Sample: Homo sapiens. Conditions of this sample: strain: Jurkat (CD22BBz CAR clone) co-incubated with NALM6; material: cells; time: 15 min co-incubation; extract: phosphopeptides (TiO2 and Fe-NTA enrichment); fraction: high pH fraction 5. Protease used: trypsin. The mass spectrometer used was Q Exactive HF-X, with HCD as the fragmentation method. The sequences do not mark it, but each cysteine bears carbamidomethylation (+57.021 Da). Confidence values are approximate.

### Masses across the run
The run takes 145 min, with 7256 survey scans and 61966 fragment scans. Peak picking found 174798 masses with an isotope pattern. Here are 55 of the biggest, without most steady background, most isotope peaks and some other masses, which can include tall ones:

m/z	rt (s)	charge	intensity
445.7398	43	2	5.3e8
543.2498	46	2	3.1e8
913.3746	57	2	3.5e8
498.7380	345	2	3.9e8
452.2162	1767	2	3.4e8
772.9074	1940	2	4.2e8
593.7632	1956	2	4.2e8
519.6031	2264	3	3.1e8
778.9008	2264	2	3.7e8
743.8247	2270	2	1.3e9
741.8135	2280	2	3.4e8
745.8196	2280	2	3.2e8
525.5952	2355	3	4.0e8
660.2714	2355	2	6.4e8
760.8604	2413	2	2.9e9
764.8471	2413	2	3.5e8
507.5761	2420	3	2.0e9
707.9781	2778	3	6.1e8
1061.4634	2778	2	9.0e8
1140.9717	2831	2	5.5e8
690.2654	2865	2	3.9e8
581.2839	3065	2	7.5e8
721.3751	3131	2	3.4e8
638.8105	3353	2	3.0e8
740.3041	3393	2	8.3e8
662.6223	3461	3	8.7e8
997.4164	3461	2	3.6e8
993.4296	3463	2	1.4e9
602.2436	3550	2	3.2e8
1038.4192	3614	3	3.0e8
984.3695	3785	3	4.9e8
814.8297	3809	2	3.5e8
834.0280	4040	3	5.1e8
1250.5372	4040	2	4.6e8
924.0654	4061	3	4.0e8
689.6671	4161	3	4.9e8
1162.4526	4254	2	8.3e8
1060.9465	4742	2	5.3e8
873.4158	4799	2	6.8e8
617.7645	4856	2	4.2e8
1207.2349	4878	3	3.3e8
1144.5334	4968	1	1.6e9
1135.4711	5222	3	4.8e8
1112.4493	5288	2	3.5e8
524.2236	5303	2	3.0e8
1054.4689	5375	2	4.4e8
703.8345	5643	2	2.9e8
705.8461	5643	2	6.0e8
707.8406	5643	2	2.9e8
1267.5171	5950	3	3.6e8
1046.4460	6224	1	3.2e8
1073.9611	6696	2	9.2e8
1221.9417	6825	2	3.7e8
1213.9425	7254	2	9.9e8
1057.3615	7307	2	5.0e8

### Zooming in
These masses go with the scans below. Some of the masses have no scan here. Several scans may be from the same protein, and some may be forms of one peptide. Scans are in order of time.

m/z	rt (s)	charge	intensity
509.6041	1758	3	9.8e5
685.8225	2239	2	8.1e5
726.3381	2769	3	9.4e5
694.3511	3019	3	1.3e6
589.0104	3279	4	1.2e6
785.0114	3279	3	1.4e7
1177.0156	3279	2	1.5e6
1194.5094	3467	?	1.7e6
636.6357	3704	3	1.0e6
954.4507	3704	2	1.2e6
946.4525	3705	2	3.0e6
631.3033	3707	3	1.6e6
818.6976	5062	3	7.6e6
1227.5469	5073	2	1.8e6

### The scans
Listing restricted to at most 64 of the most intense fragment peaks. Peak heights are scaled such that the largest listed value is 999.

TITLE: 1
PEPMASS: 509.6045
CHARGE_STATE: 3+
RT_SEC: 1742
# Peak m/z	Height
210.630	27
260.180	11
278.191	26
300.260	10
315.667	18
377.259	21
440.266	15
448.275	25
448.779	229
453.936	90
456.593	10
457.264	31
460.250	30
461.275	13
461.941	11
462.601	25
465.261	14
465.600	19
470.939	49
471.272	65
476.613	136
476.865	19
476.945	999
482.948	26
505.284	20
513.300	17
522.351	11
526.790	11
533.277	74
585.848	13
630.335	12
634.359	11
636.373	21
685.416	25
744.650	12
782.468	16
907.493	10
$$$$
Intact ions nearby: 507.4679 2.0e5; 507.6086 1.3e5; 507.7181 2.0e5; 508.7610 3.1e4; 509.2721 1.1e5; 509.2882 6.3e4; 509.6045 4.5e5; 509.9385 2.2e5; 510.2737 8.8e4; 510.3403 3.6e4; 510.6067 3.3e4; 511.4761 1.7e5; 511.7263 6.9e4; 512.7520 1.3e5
Fragment annotation: {"y2-H2O": 260.180, "y2": 278.191, "b6-H3PO4 2+": 315.667, "y3": 377.259, "y7-NH3 2+": 440.266, "y7 2+": 448.779, "y11 3+": 453.936, "p-H3PO4 3+": 476.945, "y8 2+": 513.300, "y4-NH3": 522.351, "b9-H3PO4 2+": 526.790, "b5-H3PO4": 533.277, "y9-NH3 2+": 585.848, "b6-H3PO4": 630.335, "y10-NH3 2+": 636.373, "y5-NH3": 685.416, "y6-NH3": 782.468}
Best hit: S[+79.9663]ATR[+6.0201]EPPYR[+6.0201]VPR[+6.0201] [0.60]; or SAT[+79.9663]R[+6.0201]EPPYR[+6.0201]VPR[+6.0201] [0.30]
Localization is not certain.
Protein: Matrin-3 (MATR3, P43243)

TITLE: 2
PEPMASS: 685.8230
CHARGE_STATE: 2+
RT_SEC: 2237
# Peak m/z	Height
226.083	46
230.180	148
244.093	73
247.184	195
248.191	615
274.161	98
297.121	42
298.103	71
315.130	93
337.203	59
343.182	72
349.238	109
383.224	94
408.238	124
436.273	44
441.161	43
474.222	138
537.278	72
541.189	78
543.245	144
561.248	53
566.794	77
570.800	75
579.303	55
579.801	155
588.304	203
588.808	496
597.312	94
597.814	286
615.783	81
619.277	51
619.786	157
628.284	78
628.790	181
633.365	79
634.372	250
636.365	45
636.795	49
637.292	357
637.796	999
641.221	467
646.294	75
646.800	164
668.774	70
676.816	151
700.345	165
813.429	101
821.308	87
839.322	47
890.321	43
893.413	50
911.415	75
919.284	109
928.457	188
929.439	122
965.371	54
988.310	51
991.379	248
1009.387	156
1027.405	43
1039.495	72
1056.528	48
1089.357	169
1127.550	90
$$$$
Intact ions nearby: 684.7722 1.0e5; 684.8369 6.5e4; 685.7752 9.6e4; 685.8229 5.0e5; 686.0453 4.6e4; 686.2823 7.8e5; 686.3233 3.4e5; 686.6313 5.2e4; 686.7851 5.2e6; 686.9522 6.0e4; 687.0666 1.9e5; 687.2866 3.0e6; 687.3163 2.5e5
Fragment annotation: {"b2-H2O": 226.083, "b2": 244.093, "b3-H2O": 297.121, "b3-NH3": 298.103, "b3": 315.130, "y3": 337.203, "y4": 408.238, "y5": 537.278, "b5-NH3": 541.189, "p-H2O 2+": 676.816, "y6": 700.345, "y7": 813.429, "y8": 928.457, "y9-NH3": 1039.495, "y10": 1127.550}
Best hit: QDAQDLYEAGEK[+4.0251] [0.99]
Protein: Annexin A4 (ANXA4, P09525)

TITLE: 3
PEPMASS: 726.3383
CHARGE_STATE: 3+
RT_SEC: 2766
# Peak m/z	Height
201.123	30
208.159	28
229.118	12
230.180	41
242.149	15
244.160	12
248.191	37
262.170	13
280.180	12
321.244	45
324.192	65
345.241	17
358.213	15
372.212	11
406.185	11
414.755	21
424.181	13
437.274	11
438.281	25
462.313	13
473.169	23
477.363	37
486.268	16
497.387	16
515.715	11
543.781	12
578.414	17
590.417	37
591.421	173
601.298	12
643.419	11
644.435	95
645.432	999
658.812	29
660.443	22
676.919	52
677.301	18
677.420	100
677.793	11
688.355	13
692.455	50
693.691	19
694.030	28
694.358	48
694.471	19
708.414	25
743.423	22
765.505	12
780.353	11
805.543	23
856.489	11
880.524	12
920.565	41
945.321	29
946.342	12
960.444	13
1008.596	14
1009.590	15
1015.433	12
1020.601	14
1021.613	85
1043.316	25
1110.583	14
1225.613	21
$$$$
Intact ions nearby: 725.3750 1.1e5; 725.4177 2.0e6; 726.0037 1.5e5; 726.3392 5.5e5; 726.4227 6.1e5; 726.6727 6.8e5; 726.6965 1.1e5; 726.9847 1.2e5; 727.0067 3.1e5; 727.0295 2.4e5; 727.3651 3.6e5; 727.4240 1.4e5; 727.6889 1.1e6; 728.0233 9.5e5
Fragment annotation: {"y2-H2O": 230.180, "y2": 248.191, "b8-H3PO4 2+": 473.169, "y4": 477.363, "y5": 578.414, "y6": 692.455, "y7": 805.543, "y8": 920.565, "y9": 1021.613, "b8": 1043.316}
Best hit: GK[+4.0251]S[+79.9663]ES[+79.9663]QM[+15.9949]DITDINTPK[+4.0251]PK[+4.0251] [0.90]
Protein: Neprilysin (MME, P08473)

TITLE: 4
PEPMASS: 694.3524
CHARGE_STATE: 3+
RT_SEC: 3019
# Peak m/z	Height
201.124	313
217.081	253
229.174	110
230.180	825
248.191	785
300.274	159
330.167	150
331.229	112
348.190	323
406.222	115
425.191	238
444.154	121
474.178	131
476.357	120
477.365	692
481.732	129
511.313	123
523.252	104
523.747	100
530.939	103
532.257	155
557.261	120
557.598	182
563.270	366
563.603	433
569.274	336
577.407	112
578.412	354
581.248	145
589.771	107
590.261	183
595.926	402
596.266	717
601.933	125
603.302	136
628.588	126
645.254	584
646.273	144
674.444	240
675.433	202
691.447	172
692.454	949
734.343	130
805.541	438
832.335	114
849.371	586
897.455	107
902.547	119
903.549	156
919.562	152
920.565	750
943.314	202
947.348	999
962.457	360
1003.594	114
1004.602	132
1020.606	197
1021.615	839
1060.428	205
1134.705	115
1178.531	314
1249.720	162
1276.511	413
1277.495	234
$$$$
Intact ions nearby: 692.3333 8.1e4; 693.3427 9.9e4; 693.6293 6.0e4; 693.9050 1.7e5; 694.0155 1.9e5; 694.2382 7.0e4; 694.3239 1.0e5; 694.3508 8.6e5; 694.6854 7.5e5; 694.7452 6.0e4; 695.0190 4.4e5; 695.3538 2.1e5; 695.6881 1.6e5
Compared with scan 3, this peptide measures about 95.96 Da lighter. Recurring here: that scan's y2, y4, y5, y6, y7, y8 and y9. Moved by the same mass: scan 3's b8 to 947.348.
Fragment annotation: {"internal-SE": 217.081, "y2-H2O": 230.180, "y2": 248.191, "internal-DIT": 330.167, "internal-TPK[+4.0251]": 331.229, "b4": 406.222, "b8-H3PO4 2+": 425.191, "b8 2+": 474.178, "y4": 477.365, "b9-H3PO4 2+": 481.732, "y9 2+": 511.313, "b10-H3PO4 2+": 532.257, "y5": 578.412, "b10 2+": 581.248, "b11-H3PO4 2+": 589.771, "b6-H3PO4": 603.302, "y6-H2O": 674.444, "y6-NH3": 675.433, "y6": 692.454, "b7-H3PO4": 734.343, "y7": 805.541, "b8-H3PO4": 849.371, "y8-H2O": 902.547, "y8-NH3": 903.549, "y8": 920.565, "b8": 947.348, "b9-H3PO4": 962.457, "y9-H2O": 1003.594, "y9-H2O M+1": 1004.602, "y9": 1021.615, "b9": 1060.428, "y10": 1134.705, "b11-H3PO4": 1178.531, "y11": 1249.720, "b11": 1276.511}
Best hit: GK[+4.0251]SES[+79.9663]QMDITDINTPK[+4.0251]PK[+4.0251] [0.80]; or GK[+4.0251]S[+79.9663]ESQMDITDINTPK[+4.0251]PK[+4.0251] [0.15]
Localization is not certain.
Protein: Neprilysin (MME, P08473)

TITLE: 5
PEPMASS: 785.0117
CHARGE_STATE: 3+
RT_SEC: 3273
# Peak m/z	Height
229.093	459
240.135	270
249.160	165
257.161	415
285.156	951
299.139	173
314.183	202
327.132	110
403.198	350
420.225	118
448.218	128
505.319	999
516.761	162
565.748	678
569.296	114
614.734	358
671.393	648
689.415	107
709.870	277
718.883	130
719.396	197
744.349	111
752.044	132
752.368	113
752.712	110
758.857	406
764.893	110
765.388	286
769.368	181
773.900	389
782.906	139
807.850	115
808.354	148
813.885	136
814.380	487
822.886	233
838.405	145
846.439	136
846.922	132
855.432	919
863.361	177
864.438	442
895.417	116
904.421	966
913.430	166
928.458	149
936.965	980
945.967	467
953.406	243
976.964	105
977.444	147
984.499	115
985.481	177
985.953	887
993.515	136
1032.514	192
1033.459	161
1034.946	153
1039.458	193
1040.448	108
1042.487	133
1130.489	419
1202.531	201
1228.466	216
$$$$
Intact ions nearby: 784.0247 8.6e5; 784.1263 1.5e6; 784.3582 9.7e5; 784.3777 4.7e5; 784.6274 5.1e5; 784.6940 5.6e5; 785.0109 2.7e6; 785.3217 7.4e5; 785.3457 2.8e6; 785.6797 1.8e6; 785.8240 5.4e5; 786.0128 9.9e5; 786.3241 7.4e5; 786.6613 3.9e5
Fragment annotation: {"a3": 257.161, "b3": 285.156, "a4": 420.225, "b4": 448.218, "y4": 505.319, "y9-H3PO4 2+": 569.296, "y6-H3PO4": 671.393, "y12-H3PO4 2+": 758.857, "y6": 769.368, "y12 2+": 807.850, "b7-H2O": 808.354, "y13-H3PO4 2+": 822.886, "y7-H3PO4": 838.405, "y13-NH3 2+": 863.361, "y14-H3PO4 2+": 904.421, "y14 2+": 953.406, "y15-H3PO4 2+": 985.953, "y15 2+": 1034.946, "y16-H3PO4 2+": 1042.487}
Best hit: GNIYYQSYEHR[+6.0201]S[+79.9663]PS[+79.9663]PNIR[+6.0201] [0.95]
Protein: BCLAF1 and THRAP3 family member 3 (BCLAF3, A2AJT9)

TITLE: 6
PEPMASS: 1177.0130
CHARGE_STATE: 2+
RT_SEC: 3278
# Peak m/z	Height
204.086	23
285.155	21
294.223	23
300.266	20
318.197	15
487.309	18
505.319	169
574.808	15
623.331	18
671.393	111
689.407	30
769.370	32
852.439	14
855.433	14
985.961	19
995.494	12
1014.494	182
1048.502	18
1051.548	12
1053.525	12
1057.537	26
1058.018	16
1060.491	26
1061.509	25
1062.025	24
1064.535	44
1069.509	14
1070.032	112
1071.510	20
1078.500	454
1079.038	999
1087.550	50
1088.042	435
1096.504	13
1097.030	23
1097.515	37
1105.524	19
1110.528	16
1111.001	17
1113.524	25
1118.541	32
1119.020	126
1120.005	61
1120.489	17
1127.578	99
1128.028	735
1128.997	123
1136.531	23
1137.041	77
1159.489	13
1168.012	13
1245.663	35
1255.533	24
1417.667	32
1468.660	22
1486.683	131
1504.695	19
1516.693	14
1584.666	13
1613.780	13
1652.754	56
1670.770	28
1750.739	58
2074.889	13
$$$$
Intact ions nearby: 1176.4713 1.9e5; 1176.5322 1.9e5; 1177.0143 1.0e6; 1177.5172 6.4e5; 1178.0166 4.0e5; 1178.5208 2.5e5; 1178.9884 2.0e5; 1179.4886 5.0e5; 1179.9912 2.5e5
Same neutral mass as scan 5, at another charge and at about the same time. The peaks in common include scan 5's b3, y4 and y6.
Fragment annotation: {"b3": 285.155, "y2": 294.223, "y4-H2O": 487.309, "y4": 505.319, "y6-H3PO4": 671.393, "y6": 769.370, "p-H3PO4 2+": 1128.028, "p-H2O 2+": 1168.012, "b10": 1255.533, "b11": 1417.667, "b12-H3PO4": 1486.683, "b12": 1584.666, "b14-H3PO4": 1750.739}
Best hit: GNIYYQSYEHR[+6.0201]S[+79.9663]PS[+79.9663]PNIR[+6.0201] [0.90]
Protein: BCLAF1 and THRAP3 family member 3 (BCLAF3, A2AJT9)

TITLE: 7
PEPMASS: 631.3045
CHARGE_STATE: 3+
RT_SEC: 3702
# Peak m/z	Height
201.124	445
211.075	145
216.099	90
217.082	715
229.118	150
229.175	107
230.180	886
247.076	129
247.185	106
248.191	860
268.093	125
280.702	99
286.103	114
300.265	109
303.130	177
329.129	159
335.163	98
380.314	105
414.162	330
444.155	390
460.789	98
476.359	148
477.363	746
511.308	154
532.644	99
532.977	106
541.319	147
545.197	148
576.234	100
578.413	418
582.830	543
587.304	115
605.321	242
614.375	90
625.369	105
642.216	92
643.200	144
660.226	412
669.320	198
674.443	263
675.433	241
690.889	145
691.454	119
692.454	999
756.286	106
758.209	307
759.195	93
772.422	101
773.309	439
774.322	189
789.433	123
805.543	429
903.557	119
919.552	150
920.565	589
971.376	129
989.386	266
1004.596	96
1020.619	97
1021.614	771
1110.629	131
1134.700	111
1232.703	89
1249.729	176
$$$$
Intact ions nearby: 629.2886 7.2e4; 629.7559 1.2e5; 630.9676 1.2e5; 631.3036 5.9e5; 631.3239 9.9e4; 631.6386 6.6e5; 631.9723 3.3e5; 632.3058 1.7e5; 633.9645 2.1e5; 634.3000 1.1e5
Against scan 3, this peptide measures about 285.10 Da lighter. The peaks in common include that scan's y2, y4, y5, y6, y7, y8 and y9. Moved by the same mass: that scan's b8 to 758.209 (b6 here).
Fragment annotation: {"internal-DI-CO": 201.124, "internal-NT": 216.099, "b2": 217.082, "internal-DI": 229.118, "y2-H2O": 230.180, "internal-MD": 247.076, "y2": 248.191, "y5-H2O 2+": 280.702, "b3-H3PO4": 286.103, "y3": 380.314, "b4-H3PO4": 414.162, "y8 2+": 460.789, "y4": 477.363, "y9 2+": 511.308, "b5-H3PO4": 545.197, "y5": 578.413, "y11 2+": 625.369, "b6-H3PO4": 660.226, "y6-H2O": 674.443, "y6-NH3": 675.433, "y12 2+": 690.889, "y6": 692.454, "b6": 758.209, "b7-H3PO4": 773.309, "y14-H3PO4 2+": 789.433, "y7": 805.543, "y8": 920.565, "b9-H3PO4": 989.386, "y9-NH3": 1004.596, "y9": 1021.614, "y10": 1134.700, "y11-NH3": 1232.703, "y11": 1249.729}
Best hit: SES[+79.9663]QMDITDINTPK[+4.0251]PK[+4.0251] [0.95]
Protein: Neprilysin (MME, P08473)

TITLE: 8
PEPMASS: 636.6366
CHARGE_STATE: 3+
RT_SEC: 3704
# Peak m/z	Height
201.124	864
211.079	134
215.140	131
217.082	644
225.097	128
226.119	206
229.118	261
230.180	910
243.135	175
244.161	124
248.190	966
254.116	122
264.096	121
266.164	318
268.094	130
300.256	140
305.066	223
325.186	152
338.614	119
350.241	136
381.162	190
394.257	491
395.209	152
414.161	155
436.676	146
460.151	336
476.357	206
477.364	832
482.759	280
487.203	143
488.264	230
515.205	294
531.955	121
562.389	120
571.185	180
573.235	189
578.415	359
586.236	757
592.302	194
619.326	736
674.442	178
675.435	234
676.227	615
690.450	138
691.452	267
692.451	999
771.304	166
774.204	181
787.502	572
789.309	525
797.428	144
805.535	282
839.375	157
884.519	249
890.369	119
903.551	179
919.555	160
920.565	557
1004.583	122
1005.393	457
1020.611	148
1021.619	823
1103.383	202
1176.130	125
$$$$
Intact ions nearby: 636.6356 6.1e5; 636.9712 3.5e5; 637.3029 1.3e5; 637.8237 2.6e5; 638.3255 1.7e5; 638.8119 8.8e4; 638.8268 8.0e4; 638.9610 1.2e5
Compared with scan 7, the neutral mass is about 16.00 Da heavier. The peaks in common include that scan's b2, y2, y4, y5, y6, y7, y8 and y9. Shifted by that mass: scan 7's b6 to 774.204.
Fragment annotation: {"internal-DI-CO": 201.124, "internal-IT": 215.140, "b2": 217.082, "internal-DI": 229.118, "y2-H2O": 230.180, "y2": 248.190, "b4-H3PO4": 414.161, "y4": 477.364, "y5": 578.415, "y6-H2O": 674.442, "y6-NH3": 675.435, "b6-H3PO4": 676.227, "y6": 692.451, "b6": 774.204, "b7-H3PO4": 789.309, "y14-H3PO4 2+": 797.428, "y7": 805.535, "b8-H3PO4": 890.369, "y8-NH3": 903.551, "y8": 920.565, "y9-NH3": 1004.583, "b9-H3PO4": 1005.393, "y9": 1021.619}
Best hit: SES[+79.9663]QM[+15.9949]DITDINTPK[+4.0251]PK[+4.0251] [0.90]; or S[+79.9663]ESQM[+15.9949]DITDINTPK[+4.0251]PK[+4.0251] [0.05]
Localization is not certain.
Protein: Neprilysin (MME, P08473)

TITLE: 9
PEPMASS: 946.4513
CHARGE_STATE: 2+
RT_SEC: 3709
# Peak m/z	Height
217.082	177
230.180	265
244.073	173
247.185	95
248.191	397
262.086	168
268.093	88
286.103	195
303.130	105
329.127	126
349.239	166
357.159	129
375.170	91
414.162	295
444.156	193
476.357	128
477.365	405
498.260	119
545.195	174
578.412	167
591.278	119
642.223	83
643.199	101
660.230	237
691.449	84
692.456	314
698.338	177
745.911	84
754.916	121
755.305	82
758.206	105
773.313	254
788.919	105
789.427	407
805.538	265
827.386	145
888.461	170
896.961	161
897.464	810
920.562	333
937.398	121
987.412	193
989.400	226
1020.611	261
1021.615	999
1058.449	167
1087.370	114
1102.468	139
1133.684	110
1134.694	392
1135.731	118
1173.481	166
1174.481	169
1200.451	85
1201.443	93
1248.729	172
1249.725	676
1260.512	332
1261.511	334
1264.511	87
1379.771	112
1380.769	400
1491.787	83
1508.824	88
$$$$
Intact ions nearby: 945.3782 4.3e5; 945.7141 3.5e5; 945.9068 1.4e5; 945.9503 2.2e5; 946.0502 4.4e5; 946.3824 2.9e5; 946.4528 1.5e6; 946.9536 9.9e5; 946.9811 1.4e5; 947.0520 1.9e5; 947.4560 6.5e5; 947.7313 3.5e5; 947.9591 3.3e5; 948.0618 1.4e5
Same neutral mass as scan 7, at another charge and at about the same time. Recurring here: that scan's y4, y5, y6, y7, y8, y9, y10 and y11.
Fragment annotation: {"b2": 217.082, "y2-H2O": 230.180, "y2": 248.191, "b3-H3PO4": 286.103, "b4-H3PO4": 414.162, "y4": 477.365, "y5": 578.412, "b6-H3PO4": 660.230, "y6": 692.456, "y13-H2O 2+": 745.911, "y13 2+": 754.916, "b6": 758.206, "b7-H3PO4": 773.313, "y14-H3PO4 2+": 789.427, "y7": 805.538, "p-H3PO4 2+": 897.464, "y8": 920.562, "y9": 1021.615, "b9": 1087.370, "b10-H3PO4": 1102.468, "y10": 1134.694, "b10": 1200.451, "y11": 1249.725, "y12": 1380.769, "y13-NH3": 1491.787, "y13": 1508.824}
Best hit: SES[+79.9663]QMDITDINTPK[+4.0251]PK[+4.0251] [0.99]
Protein: Neprilysin (MME, P08473)

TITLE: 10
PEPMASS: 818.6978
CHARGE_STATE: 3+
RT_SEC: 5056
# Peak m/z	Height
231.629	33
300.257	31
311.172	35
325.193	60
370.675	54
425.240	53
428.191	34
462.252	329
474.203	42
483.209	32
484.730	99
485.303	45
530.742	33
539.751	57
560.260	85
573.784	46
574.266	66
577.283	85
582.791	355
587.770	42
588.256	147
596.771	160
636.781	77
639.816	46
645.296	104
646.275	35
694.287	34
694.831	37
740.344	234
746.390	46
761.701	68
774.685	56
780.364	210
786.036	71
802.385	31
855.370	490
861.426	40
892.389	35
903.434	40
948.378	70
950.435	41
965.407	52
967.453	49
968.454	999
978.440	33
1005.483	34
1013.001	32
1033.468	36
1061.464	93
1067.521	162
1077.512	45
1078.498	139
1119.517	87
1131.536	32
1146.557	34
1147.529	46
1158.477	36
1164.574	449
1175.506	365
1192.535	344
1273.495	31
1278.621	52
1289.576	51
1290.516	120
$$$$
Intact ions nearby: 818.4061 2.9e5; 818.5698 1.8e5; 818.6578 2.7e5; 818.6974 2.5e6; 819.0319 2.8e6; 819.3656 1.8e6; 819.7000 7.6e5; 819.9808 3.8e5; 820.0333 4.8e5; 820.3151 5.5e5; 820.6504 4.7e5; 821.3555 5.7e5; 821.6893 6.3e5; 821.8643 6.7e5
Fragment annotation: {"y4 2+": 231.629, "internal-NPV": 311.172, "y3": 325.193, "y6 2+": 370.675, "internal-PVLD": 425.240, "y7 2+": 428.191, "y4": 462.252, "b9-H3PO4 2+": 483.209, "y8 2+": 484.730, "b10-H3PO4 2+": 539.751, "y10-H2O 2+": 573.784, "y5": 577.283, "y10 2+": 582.791, "b11-H3PO4 2+": 596.771, "y11 2+": 639.816, "b12-H3PO4 2+": 645.296, "b12 2+": 694.287, "b13-H3PO4 2+": 694.831, "y6": 740.344, "p-H3PO4 3+": 786.036, "y7": 855.370, "y8-H2O": 950.435, "b9-H3PO4": 965.407, "y8": 968.454, "y18 2+": 1013.001, "y9": 1067.521, "b10-H3PO4": 1078.498, "y10-H2O": 1146.557, "y10": 1164.574, "b11-H3PO4": 1192.535, "b11-NH3": 1273.495, "y11": 1278.621, "b12-H3PO4": 1289.576, "b11": 1290.516}
Best hit: DS[+79.9663]FDDR[+6.0201]GPSLNPVLDYDHGSR[+6.0201] [0.90]; or DSFDDR[+6.0201]GPS[+79.9663]LNPVLDYDHGSR[+6.0201] [0.10]
Localization is not certain.
Protein: Matrin-3 (MATR3, P43243)

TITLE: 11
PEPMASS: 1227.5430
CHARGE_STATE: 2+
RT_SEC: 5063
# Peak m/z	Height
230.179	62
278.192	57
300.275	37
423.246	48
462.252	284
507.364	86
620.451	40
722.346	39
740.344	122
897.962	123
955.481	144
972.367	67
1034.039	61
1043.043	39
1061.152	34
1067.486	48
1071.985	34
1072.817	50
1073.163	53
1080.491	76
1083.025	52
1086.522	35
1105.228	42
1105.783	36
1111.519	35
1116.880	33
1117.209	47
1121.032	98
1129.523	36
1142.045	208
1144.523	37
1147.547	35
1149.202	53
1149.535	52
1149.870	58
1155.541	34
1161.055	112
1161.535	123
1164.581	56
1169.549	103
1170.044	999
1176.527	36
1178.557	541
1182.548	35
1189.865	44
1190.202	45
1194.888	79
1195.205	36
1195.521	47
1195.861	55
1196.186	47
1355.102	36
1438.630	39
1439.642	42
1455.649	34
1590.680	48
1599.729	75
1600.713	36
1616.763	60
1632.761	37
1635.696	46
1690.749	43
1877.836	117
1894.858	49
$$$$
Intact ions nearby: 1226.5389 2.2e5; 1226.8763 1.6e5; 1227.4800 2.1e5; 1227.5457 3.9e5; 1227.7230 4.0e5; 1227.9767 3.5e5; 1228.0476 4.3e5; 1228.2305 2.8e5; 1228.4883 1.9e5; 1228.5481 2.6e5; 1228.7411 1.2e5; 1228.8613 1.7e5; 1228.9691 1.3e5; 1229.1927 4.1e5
The same neutral mass as scan 10, at another charge and at about the same time. The peaks in common include scan 10's y4, y6 and y10.
Fragment annotation: {"y4": 462.252, "y6": 740.344, "y16 2+": 897.962, "y17 2+": 955.481, "y19 2+": 1086.522, "y20-H3PO4 2+": 1121.032, "y10-NH3": 1147.547, "y20-NH3 2+": 1161.535, "y10": 1164.581, "y20 2+": 1170.044, "p-H3PO4 2+": 1178.557, "b14": 1599.729, "b15-H3PO4": 1616.763, "b16": 1877.836, "b17-H3PO4": 1894.858}
Best hit: DS[+79.9663]FDDR[+6.0201]GPSLNPVLDYDHGSR[+6.0201] [0.90]
Protein: Matrin-3 (MATR3, P43243)

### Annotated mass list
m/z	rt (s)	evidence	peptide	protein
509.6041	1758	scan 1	S[+79.9663]ATR[+6.0201]EPPYR[+6.0201]VPR[+6.0201] (site uncertain)	MATR3
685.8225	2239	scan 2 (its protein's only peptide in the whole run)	QDAQDLYEAGEK[+4.0251]	ANXA4 (rests on one peptide)
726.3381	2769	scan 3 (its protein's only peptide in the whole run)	GK[+4.0251]S[+79.9663]ES[+79.9663]QM[+15.9949]DITDINTPK[+4.0251]PK[+4.0251]	MME (rests on one peptide)
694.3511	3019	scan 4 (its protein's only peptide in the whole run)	GK[+4.0251]SES[+79.9663]QMDITDINTPK[+4.0251]PK[+4.0251] (site uncertain)	MME (rests on one peptide)
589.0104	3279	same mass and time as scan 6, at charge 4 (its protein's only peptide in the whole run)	GNIYYQSYEHR[+6.0201]S[+79.9663]PS[+79.9663]PNIR[+6.0201]	BCLAF3 (rests on one peptide)
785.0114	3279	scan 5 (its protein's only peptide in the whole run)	GNIYYQSYEHR[+6.0201]S[+79.9663]PS[+79.9663]PNIR[+6.0201]	BCLAF3 (rests on one peptide)
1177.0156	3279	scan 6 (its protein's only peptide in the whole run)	GNIYYQSYEHR[+6.0201]S[+79.9663]PS[+79.9663]PNIR[+6.0201]	BCLAF3 (rests on one peptide)
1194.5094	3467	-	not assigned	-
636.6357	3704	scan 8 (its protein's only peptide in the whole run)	SES[+79.9663]QM[+15.9949]DITDINTPK[+4.0251]PK[+4.0251] (site uncertain)	MME (rests on one peptide)
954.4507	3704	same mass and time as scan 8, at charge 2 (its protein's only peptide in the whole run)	SES[+79.9663]QM[+15.9949]DITDINTPK[+4.0251]PK[+4.0251] (site uncertain)	MME (rests on one peptide)
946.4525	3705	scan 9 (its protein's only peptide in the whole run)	SES[+79.9663]QMDITDINTPK[+4.0251]PK[+4.0251]	MME (rests on one peptide)
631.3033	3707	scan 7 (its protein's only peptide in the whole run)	SES[+79.9663]QMDITDINTPK[+4.0251]PK[+4.0251]	MME (rests on one peptide)
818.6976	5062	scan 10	DS[+79.9663]FDDR[+6.0201]GPSLNPVLDYDHGSR[+6.0201] (site uncertain)	MATR3
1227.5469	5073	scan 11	DS[+79.9663]FDDR[+6.0201]GPSLNPVLDYDHGSR[+6.0201]	MATR3

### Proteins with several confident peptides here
- Scans 1, 10 and 11: 2 peptides of Matrin-3 (MATR3, P43243). These scans cover residues 164-175 and 187-207 of its 847 residues.
- Scans 3, 4, 7, 8 and 9: 2 peptides of Neprilysin (MME, P08473). These scans cover residues 2-19 of its 750 residues.